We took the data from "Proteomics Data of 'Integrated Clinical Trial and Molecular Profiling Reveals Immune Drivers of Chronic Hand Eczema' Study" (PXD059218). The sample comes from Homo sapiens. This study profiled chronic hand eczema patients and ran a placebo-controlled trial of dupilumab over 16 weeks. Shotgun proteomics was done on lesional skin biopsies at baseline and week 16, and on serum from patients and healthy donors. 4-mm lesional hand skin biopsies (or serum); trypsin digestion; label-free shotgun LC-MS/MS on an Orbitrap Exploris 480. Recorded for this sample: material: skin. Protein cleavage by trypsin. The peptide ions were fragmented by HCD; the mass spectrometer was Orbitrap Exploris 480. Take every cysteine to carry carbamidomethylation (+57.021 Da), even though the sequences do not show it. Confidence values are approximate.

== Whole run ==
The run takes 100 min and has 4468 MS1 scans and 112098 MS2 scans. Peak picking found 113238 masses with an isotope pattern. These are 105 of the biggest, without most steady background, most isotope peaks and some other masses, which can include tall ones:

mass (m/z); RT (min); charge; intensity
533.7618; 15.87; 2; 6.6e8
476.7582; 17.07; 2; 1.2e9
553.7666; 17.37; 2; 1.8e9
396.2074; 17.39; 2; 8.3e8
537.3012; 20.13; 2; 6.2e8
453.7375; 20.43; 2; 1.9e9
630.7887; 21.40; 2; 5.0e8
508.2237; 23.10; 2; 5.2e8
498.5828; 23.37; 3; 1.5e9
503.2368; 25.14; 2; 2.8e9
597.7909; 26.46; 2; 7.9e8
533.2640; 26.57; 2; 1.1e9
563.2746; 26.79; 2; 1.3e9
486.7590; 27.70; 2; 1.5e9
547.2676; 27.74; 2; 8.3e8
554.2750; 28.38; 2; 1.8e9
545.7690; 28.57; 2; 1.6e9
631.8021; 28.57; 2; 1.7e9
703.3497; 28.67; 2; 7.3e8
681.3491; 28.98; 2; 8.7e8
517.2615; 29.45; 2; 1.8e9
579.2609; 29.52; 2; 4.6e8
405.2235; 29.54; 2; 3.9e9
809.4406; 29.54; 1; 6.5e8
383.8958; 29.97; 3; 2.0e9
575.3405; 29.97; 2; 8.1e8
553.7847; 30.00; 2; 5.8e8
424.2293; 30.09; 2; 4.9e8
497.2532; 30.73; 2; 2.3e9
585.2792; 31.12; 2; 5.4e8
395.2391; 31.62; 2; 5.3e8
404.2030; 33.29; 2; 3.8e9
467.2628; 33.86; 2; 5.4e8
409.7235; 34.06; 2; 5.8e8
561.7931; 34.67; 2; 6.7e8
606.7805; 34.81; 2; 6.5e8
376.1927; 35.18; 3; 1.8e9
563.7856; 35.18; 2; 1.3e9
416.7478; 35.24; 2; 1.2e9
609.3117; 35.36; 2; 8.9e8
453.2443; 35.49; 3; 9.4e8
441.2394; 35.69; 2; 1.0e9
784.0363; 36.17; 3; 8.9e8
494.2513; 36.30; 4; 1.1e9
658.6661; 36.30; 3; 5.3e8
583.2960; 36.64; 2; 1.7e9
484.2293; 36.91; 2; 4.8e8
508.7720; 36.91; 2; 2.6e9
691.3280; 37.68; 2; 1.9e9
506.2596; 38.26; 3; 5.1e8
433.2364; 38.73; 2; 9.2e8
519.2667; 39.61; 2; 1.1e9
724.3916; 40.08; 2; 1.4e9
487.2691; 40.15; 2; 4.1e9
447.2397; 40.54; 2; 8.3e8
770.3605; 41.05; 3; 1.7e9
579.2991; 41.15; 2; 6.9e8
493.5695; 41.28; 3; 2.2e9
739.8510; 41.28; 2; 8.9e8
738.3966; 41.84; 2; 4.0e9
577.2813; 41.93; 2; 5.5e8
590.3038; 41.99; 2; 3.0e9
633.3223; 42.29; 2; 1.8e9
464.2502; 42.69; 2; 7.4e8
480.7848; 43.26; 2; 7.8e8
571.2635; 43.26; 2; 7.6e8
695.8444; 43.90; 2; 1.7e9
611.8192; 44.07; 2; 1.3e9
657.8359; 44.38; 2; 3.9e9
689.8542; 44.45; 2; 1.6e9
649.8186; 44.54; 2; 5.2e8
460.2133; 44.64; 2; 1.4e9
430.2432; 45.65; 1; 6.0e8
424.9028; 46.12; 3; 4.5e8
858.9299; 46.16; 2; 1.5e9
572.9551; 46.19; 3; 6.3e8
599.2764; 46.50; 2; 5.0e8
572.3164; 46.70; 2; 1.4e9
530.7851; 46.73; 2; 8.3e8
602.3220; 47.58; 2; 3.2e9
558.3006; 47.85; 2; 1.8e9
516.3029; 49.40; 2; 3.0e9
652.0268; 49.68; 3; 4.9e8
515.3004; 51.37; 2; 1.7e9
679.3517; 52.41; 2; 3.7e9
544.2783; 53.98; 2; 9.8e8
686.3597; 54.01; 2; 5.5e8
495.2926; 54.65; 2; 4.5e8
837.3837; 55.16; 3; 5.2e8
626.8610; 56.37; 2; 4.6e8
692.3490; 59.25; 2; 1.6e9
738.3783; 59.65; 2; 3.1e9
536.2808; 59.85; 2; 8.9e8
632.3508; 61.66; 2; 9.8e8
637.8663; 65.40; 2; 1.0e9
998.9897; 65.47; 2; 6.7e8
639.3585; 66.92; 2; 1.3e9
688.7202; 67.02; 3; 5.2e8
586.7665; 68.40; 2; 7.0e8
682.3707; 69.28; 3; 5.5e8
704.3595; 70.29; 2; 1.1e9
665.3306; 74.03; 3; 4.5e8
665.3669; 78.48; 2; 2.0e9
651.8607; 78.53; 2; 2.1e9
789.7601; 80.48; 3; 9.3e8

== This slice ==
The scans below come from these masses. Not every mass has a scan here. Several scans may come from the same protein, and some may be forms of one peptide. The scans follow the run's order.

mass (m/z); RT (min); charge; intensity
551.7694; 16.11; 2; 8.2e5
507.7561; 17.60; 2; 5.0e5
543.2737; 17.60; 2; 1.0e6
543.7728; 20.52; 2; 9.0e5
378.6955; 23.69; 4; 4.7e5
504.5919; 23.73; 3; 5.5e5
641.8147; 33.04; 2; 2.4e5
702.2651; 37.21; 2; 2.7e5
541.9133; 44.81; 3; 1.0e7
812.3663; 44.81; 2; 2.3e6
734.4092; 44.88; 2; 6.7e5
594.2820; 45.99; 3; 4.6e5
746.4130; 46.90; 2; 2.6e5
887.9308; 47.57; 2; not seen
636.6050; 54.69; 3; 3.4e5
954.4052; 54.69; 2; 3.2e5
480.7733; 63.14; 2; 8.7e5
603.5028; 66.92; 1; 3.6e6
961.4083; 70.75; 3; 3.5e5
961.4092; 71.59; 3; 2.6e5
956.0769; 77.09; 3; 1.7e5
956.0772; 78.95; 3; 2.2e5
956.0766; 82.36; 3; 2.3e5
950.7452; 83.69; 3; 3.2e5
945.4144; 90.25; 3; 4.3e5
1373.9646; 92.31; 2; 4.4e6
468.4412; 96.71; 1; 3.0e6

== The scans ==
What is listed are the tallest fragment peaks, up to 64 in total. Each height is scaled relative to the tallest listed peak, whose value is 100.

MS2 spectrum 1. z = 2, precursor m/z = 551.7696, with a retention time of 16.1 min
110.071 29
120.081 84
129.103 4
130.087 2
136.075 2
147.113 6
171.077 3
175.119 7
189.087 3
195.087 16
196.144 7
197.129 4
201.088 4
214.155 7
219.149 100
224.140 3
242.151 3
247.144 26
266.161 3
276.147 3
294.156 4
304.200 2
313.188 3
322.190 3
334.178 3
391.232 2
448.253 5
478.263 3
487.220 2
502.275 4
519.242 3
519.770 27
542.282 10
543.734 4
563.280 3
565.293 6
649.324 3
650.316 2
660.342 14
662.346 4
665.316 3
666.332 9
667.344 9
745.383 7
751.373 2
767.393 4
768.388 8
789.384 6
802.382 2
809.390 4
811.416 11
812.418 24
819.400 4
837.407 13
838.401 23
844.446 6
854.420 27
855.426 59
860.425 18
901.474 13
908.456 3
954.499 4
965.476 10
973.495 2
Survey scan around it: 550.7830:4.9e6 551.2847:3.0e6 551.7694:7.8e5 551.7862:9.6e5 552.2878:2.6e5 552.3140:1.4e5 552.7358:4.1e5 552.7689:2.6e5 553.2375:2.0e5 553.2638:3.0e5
Fragment annotation:
175.119  y1 +R
448.253  y4 +ATT
563.280  y5 +D
662.346  y6 +V
809.390  y7 +M[+15.9949]
908.456  y8 +V
965.476  y9 +G
195.087  b2 +HG
294.156  b3 +V
745.383  y7-CH4SO
901.474  y9-CH4SO
276.147  b3-H2O
266.161  a3
519.770  p-CH4SO++
110.071  immonium H
Putative peptide: HGVM[+15.9949]VDATTR (probable, 90%)
Protein: Ankyrin-1 (ANK1, P16157)

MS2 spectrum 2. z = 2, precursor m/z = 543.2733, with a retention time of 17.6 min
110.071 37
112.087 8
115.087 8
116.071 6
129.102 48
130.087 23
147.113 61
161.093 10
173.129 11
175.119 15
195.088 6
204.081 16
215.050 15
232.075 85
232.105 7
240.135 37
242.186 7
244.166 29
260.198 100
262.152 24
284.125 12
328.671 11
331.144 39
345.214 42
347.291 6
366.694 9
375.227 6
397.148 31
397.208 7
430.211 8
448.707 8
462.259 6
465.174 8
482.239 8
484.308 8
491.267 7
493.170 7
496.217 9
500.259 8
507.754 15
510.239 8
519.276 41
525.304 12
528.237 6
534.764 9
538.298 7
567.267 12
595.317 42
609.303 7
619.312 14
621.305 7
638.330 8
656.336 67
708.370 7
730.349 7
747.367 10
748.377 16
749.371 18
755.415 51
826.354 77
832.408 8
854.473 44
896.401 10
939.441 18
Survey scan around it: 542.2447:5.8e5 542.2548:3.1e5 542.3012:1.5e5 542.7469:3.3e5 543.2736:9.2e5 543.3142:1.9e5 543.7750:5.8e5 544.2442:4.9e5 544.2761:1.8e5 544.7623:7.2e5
Fragment annotation:
147.113  y1 +K
260.198  y2 +L
375.227  y3 +D
462.259  y4 +S
519.276  y5 +G
656.336  y6 +H
328.671  y6++
755.415  y7 +V
854.473  y8 +V
507.754  y9++ +C
232.075  b2 +AC
331.144  b3 +V
430.211  b4 +V
567.267  b5 +H
826.354  b8 +GSD
939.441  b9 +L
129.102  y1-H2O
130.087  y1-NH3
242.186  y2-H2O
638.330  y6-H2O
204.081  a2
534.764  p-NH3++
195.088  int HG
397.148  int HGSD
110.071  immonium H
Putative peptide: ACVVHGSDLK (secure, 99%)
Protein: Sodium/potassium-transporting ATPase subunit alpha-1 (ATP1A1, P05023) (or a close relative)

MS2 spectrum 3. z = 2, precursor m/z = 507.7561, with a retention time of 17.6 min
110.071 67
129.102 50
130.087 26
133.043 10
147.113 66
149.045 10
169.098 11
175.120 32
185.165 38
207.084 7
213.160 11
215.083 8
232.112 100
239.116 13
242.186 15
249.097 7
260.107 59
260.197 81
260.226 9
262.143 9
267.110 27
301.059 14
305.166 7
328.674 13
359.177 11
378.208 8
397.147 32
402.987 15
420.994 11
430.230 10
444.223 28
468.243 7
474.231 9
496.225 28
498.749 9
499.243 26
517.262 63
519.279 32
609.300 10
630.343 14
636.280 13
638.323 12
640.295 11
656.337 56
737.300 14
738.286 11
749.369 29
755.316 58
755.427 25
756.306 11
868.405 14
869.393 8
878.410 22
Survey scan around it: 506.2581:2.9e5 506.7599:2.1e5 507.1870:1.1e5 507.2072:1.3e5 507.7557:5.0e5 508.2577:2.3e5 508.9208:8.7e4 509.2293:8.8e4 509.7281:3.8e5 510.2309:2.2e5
Compared with scan 2, the neutral mass is about 71.03 Da lighter. The two peak together, so the shorter may have broken off the longer in the ion source. The peaks in common include scan 2's y1, y2, y5, y6 and y6++. Shifted by that mass: scan 2's b3 to 260.107 (b2 here), b4 to 359.177 (b3 here), b5 to 496.225 (b4 here), b8 to 755.316 (b7 here), b9 to 868.405 (b8 here).
Fragment annotation:
147.113  y1 +K
260.197  y2 +L
519.279  y5 +GSD
656.337  y6 +H
328.674  y6++
378.208  y7++ +V
260.107  b2 +CV
359.177  b3 +V
496.225  b4 +H
640.295  b6 +GS
755.316  b7 +D
868.405  b8 +L
129.102  y1-H2O
130.087  y1-NH3
242.186  y2-H2O
638.323  y6-H2O
737.300  b7-H2O
133.043  a1
232.112  a2
468.243  a4
498.749  p-H2O++
499.243  p-NH3++
397.147  int HGSD
110.071  immonium H
Putative peptide: CVVHGSDLK (secure, 99%)
Protein: Sodium/potassium-transporting ATPase subunit alpha-1 (ATP1A1, P05023) (or a close relative)

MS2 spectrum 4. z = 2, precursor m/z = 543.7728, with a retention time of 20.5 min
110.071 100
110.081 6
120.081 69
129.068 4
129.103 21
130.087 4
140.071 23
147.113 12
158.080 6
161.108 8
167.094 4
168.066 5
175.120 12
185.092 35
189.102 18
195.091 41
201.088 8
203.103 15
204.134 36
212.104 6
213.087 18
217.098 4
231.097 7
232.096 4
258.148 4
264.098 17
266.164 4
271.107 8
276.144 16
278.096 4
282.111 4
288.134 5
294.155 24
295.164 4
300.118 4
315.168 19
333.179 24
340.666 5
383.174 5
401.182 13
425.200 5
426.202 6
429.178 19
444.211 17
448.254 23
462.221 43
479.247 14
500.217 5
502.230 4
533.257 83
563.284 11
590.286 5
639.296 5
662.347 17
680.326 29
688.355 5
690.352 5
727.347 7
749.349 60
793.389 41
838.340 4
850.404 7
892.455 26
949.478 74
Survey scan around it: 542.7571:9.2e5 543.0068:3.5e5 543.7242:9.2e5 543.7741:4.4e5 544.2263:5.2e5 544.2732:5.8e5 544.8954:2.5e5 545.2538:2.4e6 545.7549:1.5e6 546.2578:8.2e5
Against scan 1, the neutral mass is about 15.99 Da lighter. Shared peaks include that scan's b2, b3, y1, y4, y5 and y6. Moved by the same mass: scan 1's y7 to 793.389, y8 to 892.455, y9 to 949.478.
Fragment annotation:
175.120  y1 +R
448.254  y4 +ATT
563.284  y5 +D
662.347  y6 +V
793.389  y7 +M
892.455  y8 +V
949.478  y9 +G
195.091  b2 +HG
294.155  b3 +V
425.200  b4 +M
639.296  b6 +VD
276.144  b3-H2O
167.094  a2
266.164  a3
110.071  immonium H
Putative peptide: HGVMVDATTR (secure, 99%)
Protein: Ankyrin-1 (ANK1, P16157)

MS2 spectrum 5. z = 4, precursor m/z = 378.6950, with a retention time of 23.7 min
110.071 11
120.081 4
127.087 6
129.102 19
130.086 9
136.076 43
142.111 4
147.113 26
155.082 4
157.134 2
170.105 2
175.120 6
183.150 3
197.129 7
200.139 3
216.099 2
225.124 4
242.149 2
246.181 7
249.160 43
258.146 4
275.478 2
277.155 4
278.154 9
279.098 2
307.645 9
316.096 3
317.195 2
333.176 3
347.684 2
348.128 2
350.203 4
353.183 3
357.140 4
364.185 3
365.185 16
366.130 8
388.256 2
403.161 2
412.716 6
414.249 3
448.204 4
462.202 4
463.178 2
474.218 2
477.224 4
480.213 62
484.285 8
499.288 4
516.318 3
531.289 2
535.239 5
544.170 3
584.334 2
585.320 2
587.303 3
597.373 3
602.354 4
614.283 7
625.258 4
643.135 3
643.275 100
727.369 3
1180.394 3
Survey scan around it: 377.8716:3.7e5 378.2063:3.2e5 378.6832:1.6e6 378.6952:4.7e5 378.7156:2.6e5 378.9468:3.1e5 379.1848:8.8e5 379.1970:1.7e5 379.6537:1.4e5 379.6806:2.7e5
Fragment annotation:
175.120  y1 +R
317.195  y3 +AA
477.224  y4 +C
614.283  y5 +H
307.645  y5++
727.369  y6 +L
364.185  y6++
412.716  y7++ +P
275.478  y7+++
474.218  b4
587.303  b5 +L
110.071  immonium H
Putative peptide: TKDELTPLHCAAR (probable, 90%)
Protein: Ankyrin-1 (ANK1, P16157)

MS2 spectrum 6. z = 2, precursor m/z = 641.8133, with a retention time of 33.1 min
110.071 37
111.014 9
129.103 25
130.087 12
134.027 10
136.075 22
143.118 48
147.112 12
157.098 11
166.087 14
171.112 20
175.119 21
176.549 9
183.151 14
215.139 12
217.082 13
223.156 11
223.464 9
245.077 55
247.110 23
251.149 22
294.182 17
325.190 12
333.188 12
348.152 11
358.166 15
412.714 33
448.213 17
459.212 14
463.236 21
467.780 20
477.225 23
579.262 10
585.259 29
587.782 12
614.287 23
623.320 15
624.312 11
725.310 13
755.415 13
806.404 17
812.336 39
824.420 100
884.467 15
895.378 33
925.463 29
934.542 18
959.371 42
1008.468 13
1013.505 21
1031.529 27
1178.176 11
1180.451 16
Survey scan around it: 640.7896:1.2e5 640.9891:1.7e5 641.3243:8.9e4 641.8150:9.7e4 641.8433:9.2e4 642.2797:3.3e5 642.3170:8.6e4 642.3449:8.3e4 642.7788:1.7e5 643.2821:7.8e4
Compared with scan 5, the neutral mass is about 229.14 Da lighter. Shared peaks include scan 5's y1, y4, y5 and y7++. Moved by the same mass: scan 5's b4 to 245.077 (b2 here), b5 to 358.166 (b3 here).
Fragment annotation:
175.119  y1 +R
477.225  y4 +CAA
614.287  y5 +H
824.420  y7 +PL
412.714  y7++
925.463  y8 +T
463.236  y8++
245.077  b2 +DE
358.166  b3 +L
459.212  b4 +T
806.404  b7 +PLH
217.082  a2
110.071  immonium H
Putative peptide: DELTPLHCAAR (secure, 99%)
Protein: Ankyrin-1 (ANK1, P16157)
Looks chimeric with: NPIM[+15.9949]SQCFDR, 2+, precursor 642.28. Ions: b3 325.190, y5 725.310, y6 812.336, y7 959.371

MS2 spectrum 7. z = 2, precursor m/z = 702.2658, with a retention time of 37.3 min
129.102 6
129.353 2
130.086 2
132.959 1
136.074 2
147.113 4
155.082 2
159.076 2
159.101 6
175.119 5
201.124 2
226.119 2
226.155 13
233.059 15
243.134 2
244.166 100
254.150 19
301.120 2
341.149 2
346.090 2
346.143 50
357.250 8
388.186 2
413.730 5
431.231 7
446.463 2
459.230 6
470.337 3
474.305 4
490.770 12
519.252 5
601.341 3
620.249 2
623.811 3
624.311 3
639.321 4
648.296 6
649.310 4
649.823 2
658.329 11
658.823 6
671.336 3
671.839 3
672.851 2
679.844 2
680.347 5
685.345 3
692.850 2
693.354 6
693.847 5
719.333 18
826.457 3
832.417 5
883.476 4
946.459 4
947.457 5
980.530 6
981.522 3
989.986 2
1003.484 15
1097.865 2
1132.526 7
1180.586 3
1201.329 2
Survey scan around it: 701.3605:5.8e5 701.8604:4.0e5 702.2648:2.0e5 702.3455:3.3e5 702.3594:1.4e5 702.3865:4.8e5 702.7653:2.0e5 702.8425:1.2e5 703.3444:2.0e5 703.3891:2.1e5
Fragment annotation: no assignments
Putative peptide: not identified
Several fragments fit a peptide of similar m/z: ASLEGNLAETENR, 2+, precursor 702.34. Ions: b2 159.076, y1 175.119, y4 519.252, y5 648.296, y6 719.333, y7 832.417, y8 946.459, y9 1003.484, y10 1132.526

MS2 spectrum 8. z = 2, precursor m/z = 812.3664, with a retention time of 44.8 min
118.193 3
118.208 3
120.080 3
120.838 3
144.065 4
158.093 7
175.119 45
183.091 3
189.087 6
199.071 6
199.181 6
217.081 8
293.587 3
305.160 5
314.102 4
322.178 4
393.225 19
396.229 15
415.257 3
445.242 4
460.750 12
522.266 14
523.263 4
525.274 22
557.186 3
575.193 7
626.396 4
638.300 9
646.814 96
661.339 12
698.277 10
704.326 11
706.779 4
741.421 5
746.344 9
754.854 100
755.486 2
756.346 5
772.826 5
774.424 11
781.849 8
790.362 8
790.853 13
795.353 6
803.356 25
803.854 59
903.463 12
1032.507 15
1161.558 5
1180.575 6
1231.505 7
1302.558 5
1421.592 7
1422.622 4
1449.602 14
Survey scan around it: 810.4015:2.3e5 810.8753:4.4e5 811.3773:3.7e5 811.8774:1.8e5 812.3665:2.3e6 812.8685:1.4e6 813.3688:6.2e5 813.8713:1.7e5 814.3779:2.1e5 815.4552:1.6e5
Fragment annotation:
175.119  y1 +R
393.225  y3 +AF
522.266  y4 +E
396.229  y6++ +IR
460.750  y7++ +E
525.274  y8++ +E
646.814  y10++ +NE
704.326  y11++ +D
754.854  y12++ +T
217.081  b2 +DT
575.193  b5 +DNE
1231.505  b10
1449.602  b12 +AF
158.093  y1-NH3
305.160  y2-NH3
661.339  y5-NH3
774.424  y6-NH3
903.463  y7-NH3
1032.507  y8-NH3
1161.558  y9-NH3
638.300  y10-NH3++
746.344  y12-NH3++
199.071  b2-H2O
314.102  b3-H2O
557.186  b5-H2O
189.087  a2
803.356  p-H2O++
803.854  p-NH3++
120.080  immonium F
Putative peptide: DTDNEEEIREAFR (secure, 99%)
Protein: Calmodulin-like protein 3 (CALML3, P27482)

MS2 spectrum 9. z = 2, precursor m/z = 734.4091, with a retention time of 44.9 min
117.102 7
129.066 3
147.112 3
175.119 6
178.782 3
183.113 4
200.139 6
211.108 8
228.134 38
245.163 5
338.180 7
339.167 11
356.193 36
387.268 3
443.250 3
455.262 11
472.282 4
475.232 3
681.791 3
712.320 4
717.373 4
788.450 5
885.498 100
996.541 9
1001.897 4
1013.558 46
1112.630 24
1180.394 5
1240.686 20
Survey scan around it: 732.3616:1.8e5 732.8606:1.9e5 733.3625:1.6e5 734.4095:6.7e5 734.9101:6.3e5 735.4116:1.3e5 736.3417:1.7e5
Fragment annotation:
175.119  y1 +R
387.268  y3 +VI
788.450  y7
885.498  y8 +P
443.250  y8++
1013.558  y9 +Q
1112.630  y10 +V
1240.686  y11 +Q
228.134  b2 +VQ
356.193  b3 +Q
455.262  b4 +V
996.541  y9-NH3
211.108  b2-NH3
338.180  b3-H2O
339.167  b3-NH3
200.139  a2
Putative peptide: VQQVQPAMQAVIR (secure, 99%)
Protein: Protein Niban 2 (NIBAN2, Q96TA1)

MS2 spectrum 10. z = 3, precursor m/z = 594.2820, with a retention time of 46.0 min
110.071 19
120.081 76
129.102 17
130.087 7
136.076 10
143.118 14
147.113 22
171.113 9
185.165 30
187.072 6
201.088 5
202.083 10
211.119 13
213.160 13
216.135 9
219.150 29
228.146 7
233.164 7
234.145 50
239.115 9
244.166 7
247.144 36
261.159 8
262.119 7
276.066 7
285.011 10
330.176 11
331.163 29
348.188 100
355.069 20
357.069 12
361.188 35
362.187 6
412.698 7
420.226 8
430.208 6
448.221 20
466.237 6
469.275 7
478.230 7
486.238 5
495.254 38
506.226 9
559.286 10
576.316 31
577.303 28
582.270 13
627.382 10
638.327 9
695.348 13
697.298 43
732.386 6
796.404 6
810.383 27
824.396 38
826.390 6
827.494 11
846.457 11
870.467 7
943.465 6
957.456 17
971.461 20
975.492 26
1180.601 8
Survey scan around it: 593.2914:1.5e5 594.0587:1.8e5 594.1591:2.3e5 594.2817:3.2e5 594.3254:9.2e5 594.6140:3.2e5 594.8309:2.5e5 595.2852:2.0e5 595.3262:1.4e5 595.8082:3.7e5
Fragment annotation:
147.113  y1 +K
582.270  y4 +CFQ
697.298  y5 +D
810.383  y6 +I
957.456  y7 +F
228.146  b2 +AR
638.327  b6
695.348  b7 +G
824.396  b8 +E
412.698  b8++
971.461  b9 +F
486.238  b9++
129.102  y1-H2O
130.087  y1-NH3
211.119  b2-NH3
943.465  a9
120.081  immonium F
Putative peptide: ARPPSEGEFIDCFQK (secure, 99%)
Protein: Epidermal growth factor receptor kinase substrate 8-like protein 2 (EPS8L2, Q9H6S3)

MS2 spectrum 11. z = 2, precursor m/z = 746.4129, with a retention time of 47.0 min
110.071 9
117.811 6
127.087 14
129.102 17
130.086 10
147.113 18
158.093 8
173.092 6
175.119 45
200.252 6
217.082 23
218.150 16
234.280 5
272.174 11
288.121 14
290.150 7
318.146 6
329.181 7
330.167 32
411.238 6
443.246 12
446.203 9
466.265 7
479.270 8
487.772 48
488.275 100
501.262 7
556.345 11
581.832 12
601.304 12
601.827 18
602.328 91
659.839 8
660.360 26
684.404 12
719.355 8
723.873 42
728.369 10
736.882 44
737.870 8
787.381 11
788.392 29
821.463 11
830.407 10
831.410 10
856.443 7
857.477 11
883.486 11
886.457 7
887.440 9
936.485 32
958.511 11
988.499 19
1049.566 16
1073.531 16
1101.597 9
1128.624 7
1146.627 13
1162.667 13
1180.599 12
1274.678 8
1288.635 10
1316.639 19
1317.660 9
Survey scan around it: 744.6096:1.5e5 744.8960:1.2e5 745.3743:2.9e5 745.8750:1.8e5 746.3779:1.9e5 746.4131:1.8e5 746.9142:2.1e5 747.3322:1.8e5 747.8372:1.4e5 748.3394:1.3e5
Fragment annotation:
147.113  y1 +K
218.150  y2 +A
684.404  y7
821.463  y8 +H
411.238  y8++
1049.566  y10 +LD
1162.667  y11 +L
581.832  y11++
217.082  b2 +SE
330.167  b3 +I
443.246  b4 +L
556.345  b5 +L
936.485  b9
1146.627  b11 +PI
1274.678  b12 +Q
129.102  y1-H2O
130.086  y1-NH3
329.181  y3-NH3
1128.624  b11-H2O
110.071  immonium H
Putative peptide: SEILLDHGAPIQAK (secure, 99%)
Protein: Ankyrin-1 (ANK1, P16157)

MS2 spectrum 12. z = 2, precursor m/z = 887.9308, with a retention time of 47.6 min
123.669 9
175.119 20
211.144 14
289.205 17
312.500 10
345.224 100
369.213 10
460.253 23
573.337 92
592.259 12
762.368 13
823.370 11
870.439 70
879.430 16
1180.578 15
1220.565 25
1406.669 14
Fragment annotation:
175.119  y1 +R
592.259  y4 +QEC
762.368  y6 +GI
1220.565  y10
1406.669  y11 +W
211.144  b2 +PL
369.213  b4 +AS
879.430  p-NH3++
Putative peptide: PLASWTTQQGIQECR (probable, 90%)
Protein: Peroxisomal acyl-coenzyme A oxidase 3 (ACOX3, O15254)

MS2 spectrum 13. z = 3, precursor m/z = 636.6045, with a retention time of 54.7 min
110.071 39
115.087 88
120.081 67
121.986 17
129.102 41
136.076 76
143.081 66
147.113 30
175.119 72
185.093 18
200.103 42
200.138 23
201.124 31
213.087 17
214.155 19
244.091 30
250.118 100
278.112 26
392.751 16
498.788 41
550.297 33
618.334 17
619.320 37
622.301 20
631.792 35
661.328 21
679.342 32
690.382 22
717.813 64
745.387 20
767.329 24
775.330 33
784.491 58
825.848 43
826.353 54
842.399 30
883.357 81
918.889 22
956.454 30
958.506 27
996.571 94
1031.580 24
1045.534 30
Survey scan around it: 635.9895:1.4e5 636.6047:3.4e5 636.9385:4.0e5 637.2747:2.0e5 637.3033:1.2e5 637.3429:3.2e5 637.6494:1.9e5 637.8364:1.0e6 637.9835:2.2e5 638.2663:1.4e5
Fragment annotation:
175.119  y1 +R
550.297  y4 +EFV
679.342  y5 +E
842.399  y6 +Y
956.454  y7 +N
717.813  y12++
775.330  y13++ +D
825.848  y14++ +T
883.357  y15++ +D
918.889  y16++ +A
143.081  b2 +AA
661.328  y5-H2O
115.087  a2
250.118  int NY-CO
278.112  int NY
120.081  immonium F
136.076  immonium Y
826.353  y14++ isotope
Putative peptide: AADTDGDGQVNYEEFVR, carrying a sodium ion in place of a proton (+21.982 Da) at an undetermined site (probable, 90%)
Protein: Calmodulin-like protein 3 (CALML3, P27482)

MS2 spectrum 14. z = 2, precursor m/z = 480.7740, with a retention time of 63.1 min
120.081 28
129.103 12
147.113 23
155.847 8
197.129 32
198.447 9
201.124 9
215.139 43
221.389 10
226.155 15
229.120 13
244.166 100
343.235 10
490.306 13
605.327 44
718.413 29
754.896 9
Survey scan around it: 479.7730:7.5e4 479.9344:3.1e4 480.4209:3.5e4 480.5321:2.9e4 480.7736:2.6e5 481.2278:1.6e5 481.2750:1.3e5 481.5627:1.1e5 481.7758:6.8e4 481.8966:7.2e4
Fragment annotation:
147.113  y1 +K
244.166  y2 +P
343.235  y3 +V
490.306  y4 +F
605.327  y5 +D
718.413  y6 +L
129.103  y1-H2O
226.155  y2-H2O
215.139  a2
197.129  int VP
201.124  int LD-CO
229.120  int LD
120.081  immonium F
Putative peptide: ELLDFVPK (secure, 99%)
Protein: Ankyrin-1 (ANK1, P16157)

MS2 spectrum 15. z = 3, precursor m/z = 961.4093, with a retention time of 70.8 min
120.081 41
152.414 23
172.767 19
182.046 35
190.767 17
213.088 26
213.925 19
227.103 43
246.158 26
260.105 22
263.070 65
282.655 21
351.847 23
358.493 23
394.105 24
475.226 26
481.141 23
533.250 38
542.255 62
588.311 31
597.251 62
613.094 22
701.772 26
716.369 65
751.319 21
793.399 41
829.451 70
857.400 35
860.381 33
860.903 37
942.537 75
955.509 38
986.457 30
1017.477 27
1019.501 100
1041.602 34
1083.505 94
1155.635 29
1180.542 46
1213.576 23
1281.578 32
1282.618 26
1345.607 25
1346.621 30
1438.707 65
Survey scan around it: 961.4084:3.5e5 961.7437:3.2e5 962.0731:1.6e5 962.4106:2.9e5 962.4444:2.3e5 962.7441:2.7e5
Fragment annotation:
246.158  y2 +AR
597.251  y5 +GMM[+31.9898]
857.400  y7 +FL
986.457  y8 +E
1083.505  y9 +P
542.255  y9++
1345.607  y11 +DF
263.070  b2 +DM[+15.9949]
394.105  b3 +M
481.141  b4 +S
533.250  y9-H2O++
120.081  immonium F
1346.621  y11 isotope
Putative peptide: DM[+15.9949]MSEIDRDGNGTVDFPEFLGMM[+31.9898]AR (outside chance, 20%); else DM[+15.9949]MSEIDRDGNGTVDFPEFLGM[+31.9898]MAR (outside chance, 15%); else something else (favoured, 65%)
Positional isomers that this scan does not fully resolve.
Protein: Calmodulin-like protein 3 (CALML3, P27482), if the peptide is right

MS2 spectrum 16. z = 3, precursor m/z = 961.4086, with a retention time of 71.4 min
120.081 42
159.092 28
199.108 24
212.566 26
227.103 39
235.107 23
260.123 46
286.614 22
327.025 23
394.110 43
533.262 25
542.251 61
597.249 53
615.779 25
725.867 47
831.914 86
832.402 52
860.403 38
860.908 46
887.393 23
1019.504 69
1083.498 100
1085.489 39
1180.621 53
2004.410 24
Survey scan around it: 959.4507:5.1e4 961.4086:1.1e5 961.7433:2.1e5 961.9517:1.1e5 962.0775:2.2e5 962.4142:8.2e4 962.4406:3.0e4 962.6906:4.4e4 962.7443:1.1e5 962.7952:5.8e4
Fragment annotation:
597.249  y5
1083.498  y9
542.251  y9++
615.779  y10++ +F
887.393  y16++
394.110  b3 +DMM[+15.9949]
120.081  immonium F
Putative peptide: DMM[+15.9949]SEIDRDGNGTVDFPEFLGM[+31.9898]MAR (outside chance, 20%); else DM[+15.9949]MSEIDRDGNGTVDFPEFLGMM[+31.9898]AR (outside chance, 10%); else DM[+15.9949]MSEIDRDGNGTVDFPEFLGM[+31.9898]MAR (outside chance, 10%); else something else (uncertain, 60%)
Positional isomers that this scan does not fully resolve.
Protein: Calmodulin-like protein 3 (CALML3, P27482), if the peptide is right

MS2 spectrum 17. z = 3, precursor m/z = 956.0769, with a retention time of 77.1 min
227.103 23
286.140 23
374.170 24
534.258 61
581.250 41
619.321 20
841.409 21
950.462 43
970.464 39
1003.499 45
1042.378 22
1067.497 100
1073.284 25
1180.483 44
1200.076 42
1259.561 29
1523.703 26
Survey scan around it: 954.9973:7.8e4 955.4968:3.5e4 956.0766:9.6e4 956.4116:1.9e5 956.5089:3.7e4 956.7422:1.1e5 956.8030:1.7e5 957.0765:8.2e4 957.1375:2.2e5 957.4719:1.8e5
Fragment annotation:
581.250  y5
841.409  y7 +FL
970.464  y8 +E
1067.497  y9 +P
534.258  y9++
227.103  int PE
374.170  int FPE
Putative peptide: DMM[+15.9949]SEIDRDGNGTVDFPEFLGMM[+15.9949]AR (outside chance, 20%); else DMM[+15.9949]SEIDRDGNGTVDFPEFLGM[+15.9949]MAR (outside chance, 20%); else DM[+15.9949]MSEIDRDGNGTVDFPEFLGMM[+15.9949]AR (outside chance, 10%); else DM[+15.9949]MSEIDRDGNGTVDFPEFLGM[+15.9949]MAR (outside chance, 10%); else something else (uncertain, 40%)
Positional isomers that this scan does not fully resolve.
Protein: Calmodulin-like protein 3 (CALML3, P27482), if the peptide is right

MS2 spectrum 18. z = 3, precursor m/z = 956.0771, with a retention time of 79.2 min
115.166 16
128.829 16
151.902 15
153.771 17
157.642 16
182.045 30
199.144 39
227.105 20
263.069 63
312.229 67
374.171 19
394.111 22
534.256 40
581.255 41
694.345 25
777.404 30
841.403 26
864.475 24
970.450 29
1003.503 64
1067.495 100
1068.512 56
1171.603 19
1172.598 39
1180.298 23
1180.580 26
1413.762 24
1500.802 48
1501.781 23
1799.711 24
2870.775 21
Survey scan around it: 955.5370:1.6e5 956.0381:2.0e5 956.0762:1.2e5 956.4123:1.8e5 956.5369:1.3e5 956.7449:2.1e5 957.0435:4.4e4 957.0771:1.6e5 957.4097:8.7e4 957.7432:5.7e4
Fragment annotation:
581.255  y5
694.345  y6 +L
841.403  y7 +F
970.450  y8 +E
1067.495  y9 +P
534.256  y9++
263.069  b2 +DM[+15.9949]
394.111  b3 +M
1799.711  b16
777.404  y7-CH4SO
1003.503  y9-CH4SO
374.171  int FPE
Putative peptide: DM[+15.9949]MSEIDRDGNGTVDFPEFLGMM[+15.9949]AR (uncertain, 45%); else DM[+15.9949]MSEIDRDGNGTVDFPEFLGM[+15.9949]MAR (uncertain, 40%); else something else (outside chance, 15%)
Positional isomers that this scan does not fully resolve.
Protein: Calmodulin-like protein 3 (CALML3, P27482)

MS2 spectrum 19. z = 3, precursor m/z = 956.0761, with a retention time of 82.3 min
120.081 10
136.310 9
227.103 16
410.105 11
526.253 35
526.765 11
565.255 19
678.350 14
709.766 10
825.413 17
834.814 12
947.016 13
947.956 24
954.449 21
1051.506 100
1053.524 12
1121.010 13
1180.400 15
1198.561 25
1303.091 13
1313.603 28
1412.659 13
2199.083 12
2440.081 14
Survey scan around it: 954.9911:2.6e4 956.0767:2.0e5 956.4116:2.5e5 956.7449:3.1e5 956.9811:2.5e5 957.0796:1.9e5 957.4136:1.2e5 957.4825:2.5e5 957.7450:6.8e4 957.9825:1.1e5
Fragment annotation:
565.255  y5
678.350  y6 +L
825.413  y7 +F
954.449  y8 +E
1051.506  y9 +P
526.253  y9++
1198.561  y10 +F
1313.603  y11 +D
1412.659  y12 +V
1121.010  y20++
410.105  b3 +DM[+15.9949]M[+15.9949]
834.814  b15++
2440.081  y22-NH3
227.103  int PE
120.081  immonium F
Putative peptide: DM[+15.9949]M[+15.9949]SEIDRDGNGTVDFPEFLGMMAR (probable, 90%)
Protein: Calmodulin-like protein 3 (CALML3, P27482)

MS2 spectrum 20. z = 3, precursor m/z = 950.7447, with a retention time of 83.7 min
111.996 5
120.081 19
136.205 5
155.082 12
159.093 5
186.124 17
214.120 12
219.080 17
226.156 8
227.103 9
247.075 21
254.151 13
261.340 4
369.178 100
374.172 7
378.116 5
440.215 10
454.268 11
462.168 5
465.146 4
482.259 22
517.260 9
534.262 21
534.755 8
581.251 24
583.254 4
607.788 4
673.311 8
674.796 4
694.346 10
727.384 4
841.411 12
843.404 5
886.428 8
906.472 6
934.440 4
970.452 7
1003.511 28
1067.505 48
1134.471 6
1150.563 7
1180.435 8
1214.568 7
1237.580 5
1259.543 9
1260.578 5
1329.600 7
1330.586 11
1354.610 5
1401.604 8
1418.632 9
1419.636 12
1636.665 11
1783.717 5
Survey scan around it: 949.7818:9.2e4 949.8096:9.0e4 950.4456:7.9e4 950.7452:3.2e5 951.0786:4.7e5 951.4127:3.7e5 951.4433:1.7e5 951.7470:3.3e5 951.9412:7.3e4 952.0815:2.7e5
Fragment annotation:
581.251  y5
694.346  y6 +L
841.411  y7 +F
970.452  y8 +E
1067.505  y9 +P
534.262  y9++
1214.568  y10 +F
607.788  y10++
1329.600  y11 +D
247.075  b2 +DM
378.116  b3 +M
465.146  b4 +S
1636.665  b15
1783.717  b16 +F
517.260  y5-CH4SO
1003.511  y9-CH4SO
219.080  a2
374.172  int FPE
120.081  immonium F
Putative peptide: DMMSEIDRDGNGTVDFPEFLGMM[+15.9949]AR (uncertain, 50%); else DMMSEIDRDGNGTVDFPEFLGM[+15.9949]MAR (uncertain, 40%)
Positional isomers that this scan does not fully resolve.
Protein: Calmodulin-like protein 3 (CALML3, P27482)

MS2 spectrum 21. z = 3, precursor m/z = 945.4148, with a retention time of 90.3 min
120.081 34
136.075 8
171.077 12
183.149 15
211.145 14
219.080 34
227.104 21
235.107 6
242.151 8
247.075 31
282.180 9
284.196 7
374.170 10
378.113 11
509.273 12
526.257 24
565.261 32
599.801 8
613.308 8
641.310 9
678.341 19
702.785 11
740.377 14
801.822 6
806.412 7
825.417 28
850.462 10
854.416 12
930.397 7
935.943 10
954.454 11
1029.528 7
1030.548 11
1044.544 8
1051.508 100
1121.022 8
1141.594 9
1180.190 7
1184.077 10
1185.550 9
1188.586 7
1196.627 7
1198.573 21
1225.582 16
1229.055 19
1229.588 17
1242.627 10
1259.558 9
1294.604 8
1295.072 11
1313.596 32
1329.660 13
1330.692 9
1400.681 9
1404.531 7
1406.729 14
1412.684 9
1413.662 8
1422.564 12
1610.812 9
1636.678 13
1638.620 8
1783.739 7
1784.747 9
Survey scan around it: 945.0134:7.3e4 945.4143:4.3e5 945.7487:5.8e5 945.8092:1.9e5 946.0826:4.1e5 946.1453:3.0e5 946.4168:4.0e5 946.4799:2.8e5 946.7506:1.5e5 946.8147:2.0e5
Against scan 19, this peptide measures about 31.98 Da lighter. The peaks in common include that scan's y7, y8, y9, y9++, y10, y11, y12 and y20++. Moved by the same mass: scan 19's b3 to 378.113.
Fragment annotation:
565.261  y5
678.341  y6 +L
825.417  y7 +F
954.454  y8 +E
1051.508  y9 +P
526.257  y9++
1198.573  y10 +F
599.801  y10++
1313.596  y11 +D
1412.684  y12 +V
1121.022  y20++
1185.550  y21++ +E
1229.055  y22++ +S
1294.604  y23++ +M
247.075  b2 +DM
378.113  b3 +M
1422.564  b13
1636.678  b15 +VD
1783.739  b16 +F
1404.531  b13-H2O
702.785  b13-H2O++
219.080  a2
227.104  int PE
374.170  int FPE
120.081  immonium F
1784.747  b16 isotope
Putative peptide: DMMSEIDRDGNGTVDFPEFLGMMAR (secure, 99%)
Protein: Calmodulin-like protein 3 (CALML3, P27482)
Looks chimeric with: NPNAMLVNLEEPLASTYQDILYQAK, 3+, precursor 945.81. Ions: y4 509.273, b6 641.310, b7 740.377, b8 854.416, y9 1141.594, b11 1225.582

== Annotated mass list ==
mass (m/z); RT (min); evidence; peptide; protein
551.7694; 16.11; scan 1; HGVM[+15.9949]VDATTR; ANK1
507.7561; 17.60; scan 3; CVVHGSDLK; ATP1A1 (or a close relative)
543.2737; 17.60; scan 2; ACVVHGSDLK; ATP1A1 (or a close relative)
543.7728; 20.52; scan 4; HGVMVDATTR; ANK1
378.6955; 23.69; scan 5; TKDELTPLHCAAR; ANK1
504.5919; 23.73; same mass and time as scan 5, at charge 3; TKDELTPLHCAAR; ANK1
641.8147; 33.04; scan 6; DELTPLHCAAR; ANK1
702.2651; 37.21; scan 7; unlabelled; -
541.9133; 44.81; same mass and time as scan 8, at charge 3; DTDNEEEIREAFR; CALML3
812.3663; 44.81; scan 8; DTDNEEEIREAFR; CALML3
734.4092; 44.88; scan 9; VQQVQPAMQAVIR; NIBAN2
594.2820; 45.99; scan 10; ARPPSEGEFIDCFQK; EPS8L2
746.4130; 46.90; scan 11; SEILLDHGAPIQAK; ANK1
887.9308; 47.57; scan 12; PLASWTTQQGIQECR; ACOX3
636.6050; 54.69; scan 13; AADTDGDGQVNYEEFVR with a sodium ion in place of a proton (+21.982 Da) (unlocalised); CALML3
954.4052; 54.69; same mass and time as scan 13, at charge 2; AADTDGDGQVNYEEFVR with a sodium ion in place of a proton (+21.982 Da); the site is not settled; CALML3
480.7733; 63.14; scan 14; ELLDFVPK; ANK1
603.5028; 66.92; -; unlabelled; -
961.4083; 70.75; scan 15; DM[+15.9949]MSEIDRDGNGTVDFPEFLGMM[+31.9898]AR (only a guess); CALML3, if the peptide is right
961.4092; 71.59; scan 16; DMM[+15.9949]SEIDRDGNGTVDFPEFLGM[+31.9898]MAR (only a guess); CALML3, if the peptide is right
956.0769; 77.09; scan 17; DMM[+15.9949]SEIDRDGNGTVDFPEFLGMM[+15.9949]AR (only a guess); CALML3, if the peptide is right
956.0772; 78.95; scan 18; DM[+15.9949]MSEIDRDGNGTVDFPEFLGMM[+15.9949]AR (site uncertain); CALML3
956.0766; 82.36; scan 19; DM[+15.9949]M[+15.9949]SEIDRDGNGTVDFPEFLGMMAR; CALML3
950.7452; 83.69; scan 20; DMMSEIDRDGNGTVDFPEFLGMM[+15.9949]AR (site uncertain); CALML3
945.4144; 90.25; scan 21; DMMSEIDRDGNGTVDFPEFLGMMAR; CALML3
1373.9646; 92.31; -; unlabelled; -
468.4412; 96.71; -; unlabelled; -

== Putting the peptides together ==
- Scans 1, 4, 5, 6, 11 and 14: 5 peptides of Ankyrin-1 (ANK1, P16157). These scans cover residues 269-281, 288-301, 690-699 and 842-849 of its 1881 residues.
- Scans 2 and 3: 2 peptides of Sodium/potassium-transporting ATPase subunit alpha-1 (ATP1A1, P05023). These scans cover residues 662-671 of its 1023 residues. Each could also come from a close relative.
- Scans 8, 13, 18, 19, 20 and 21: 3 peptides of Calmodulin-like protein 3 (CALML3, P27482). These scans cover residues 51-75, 79-91 and 128-144 of its 149 residues. Scans 15, 16 and 17 may belong here too.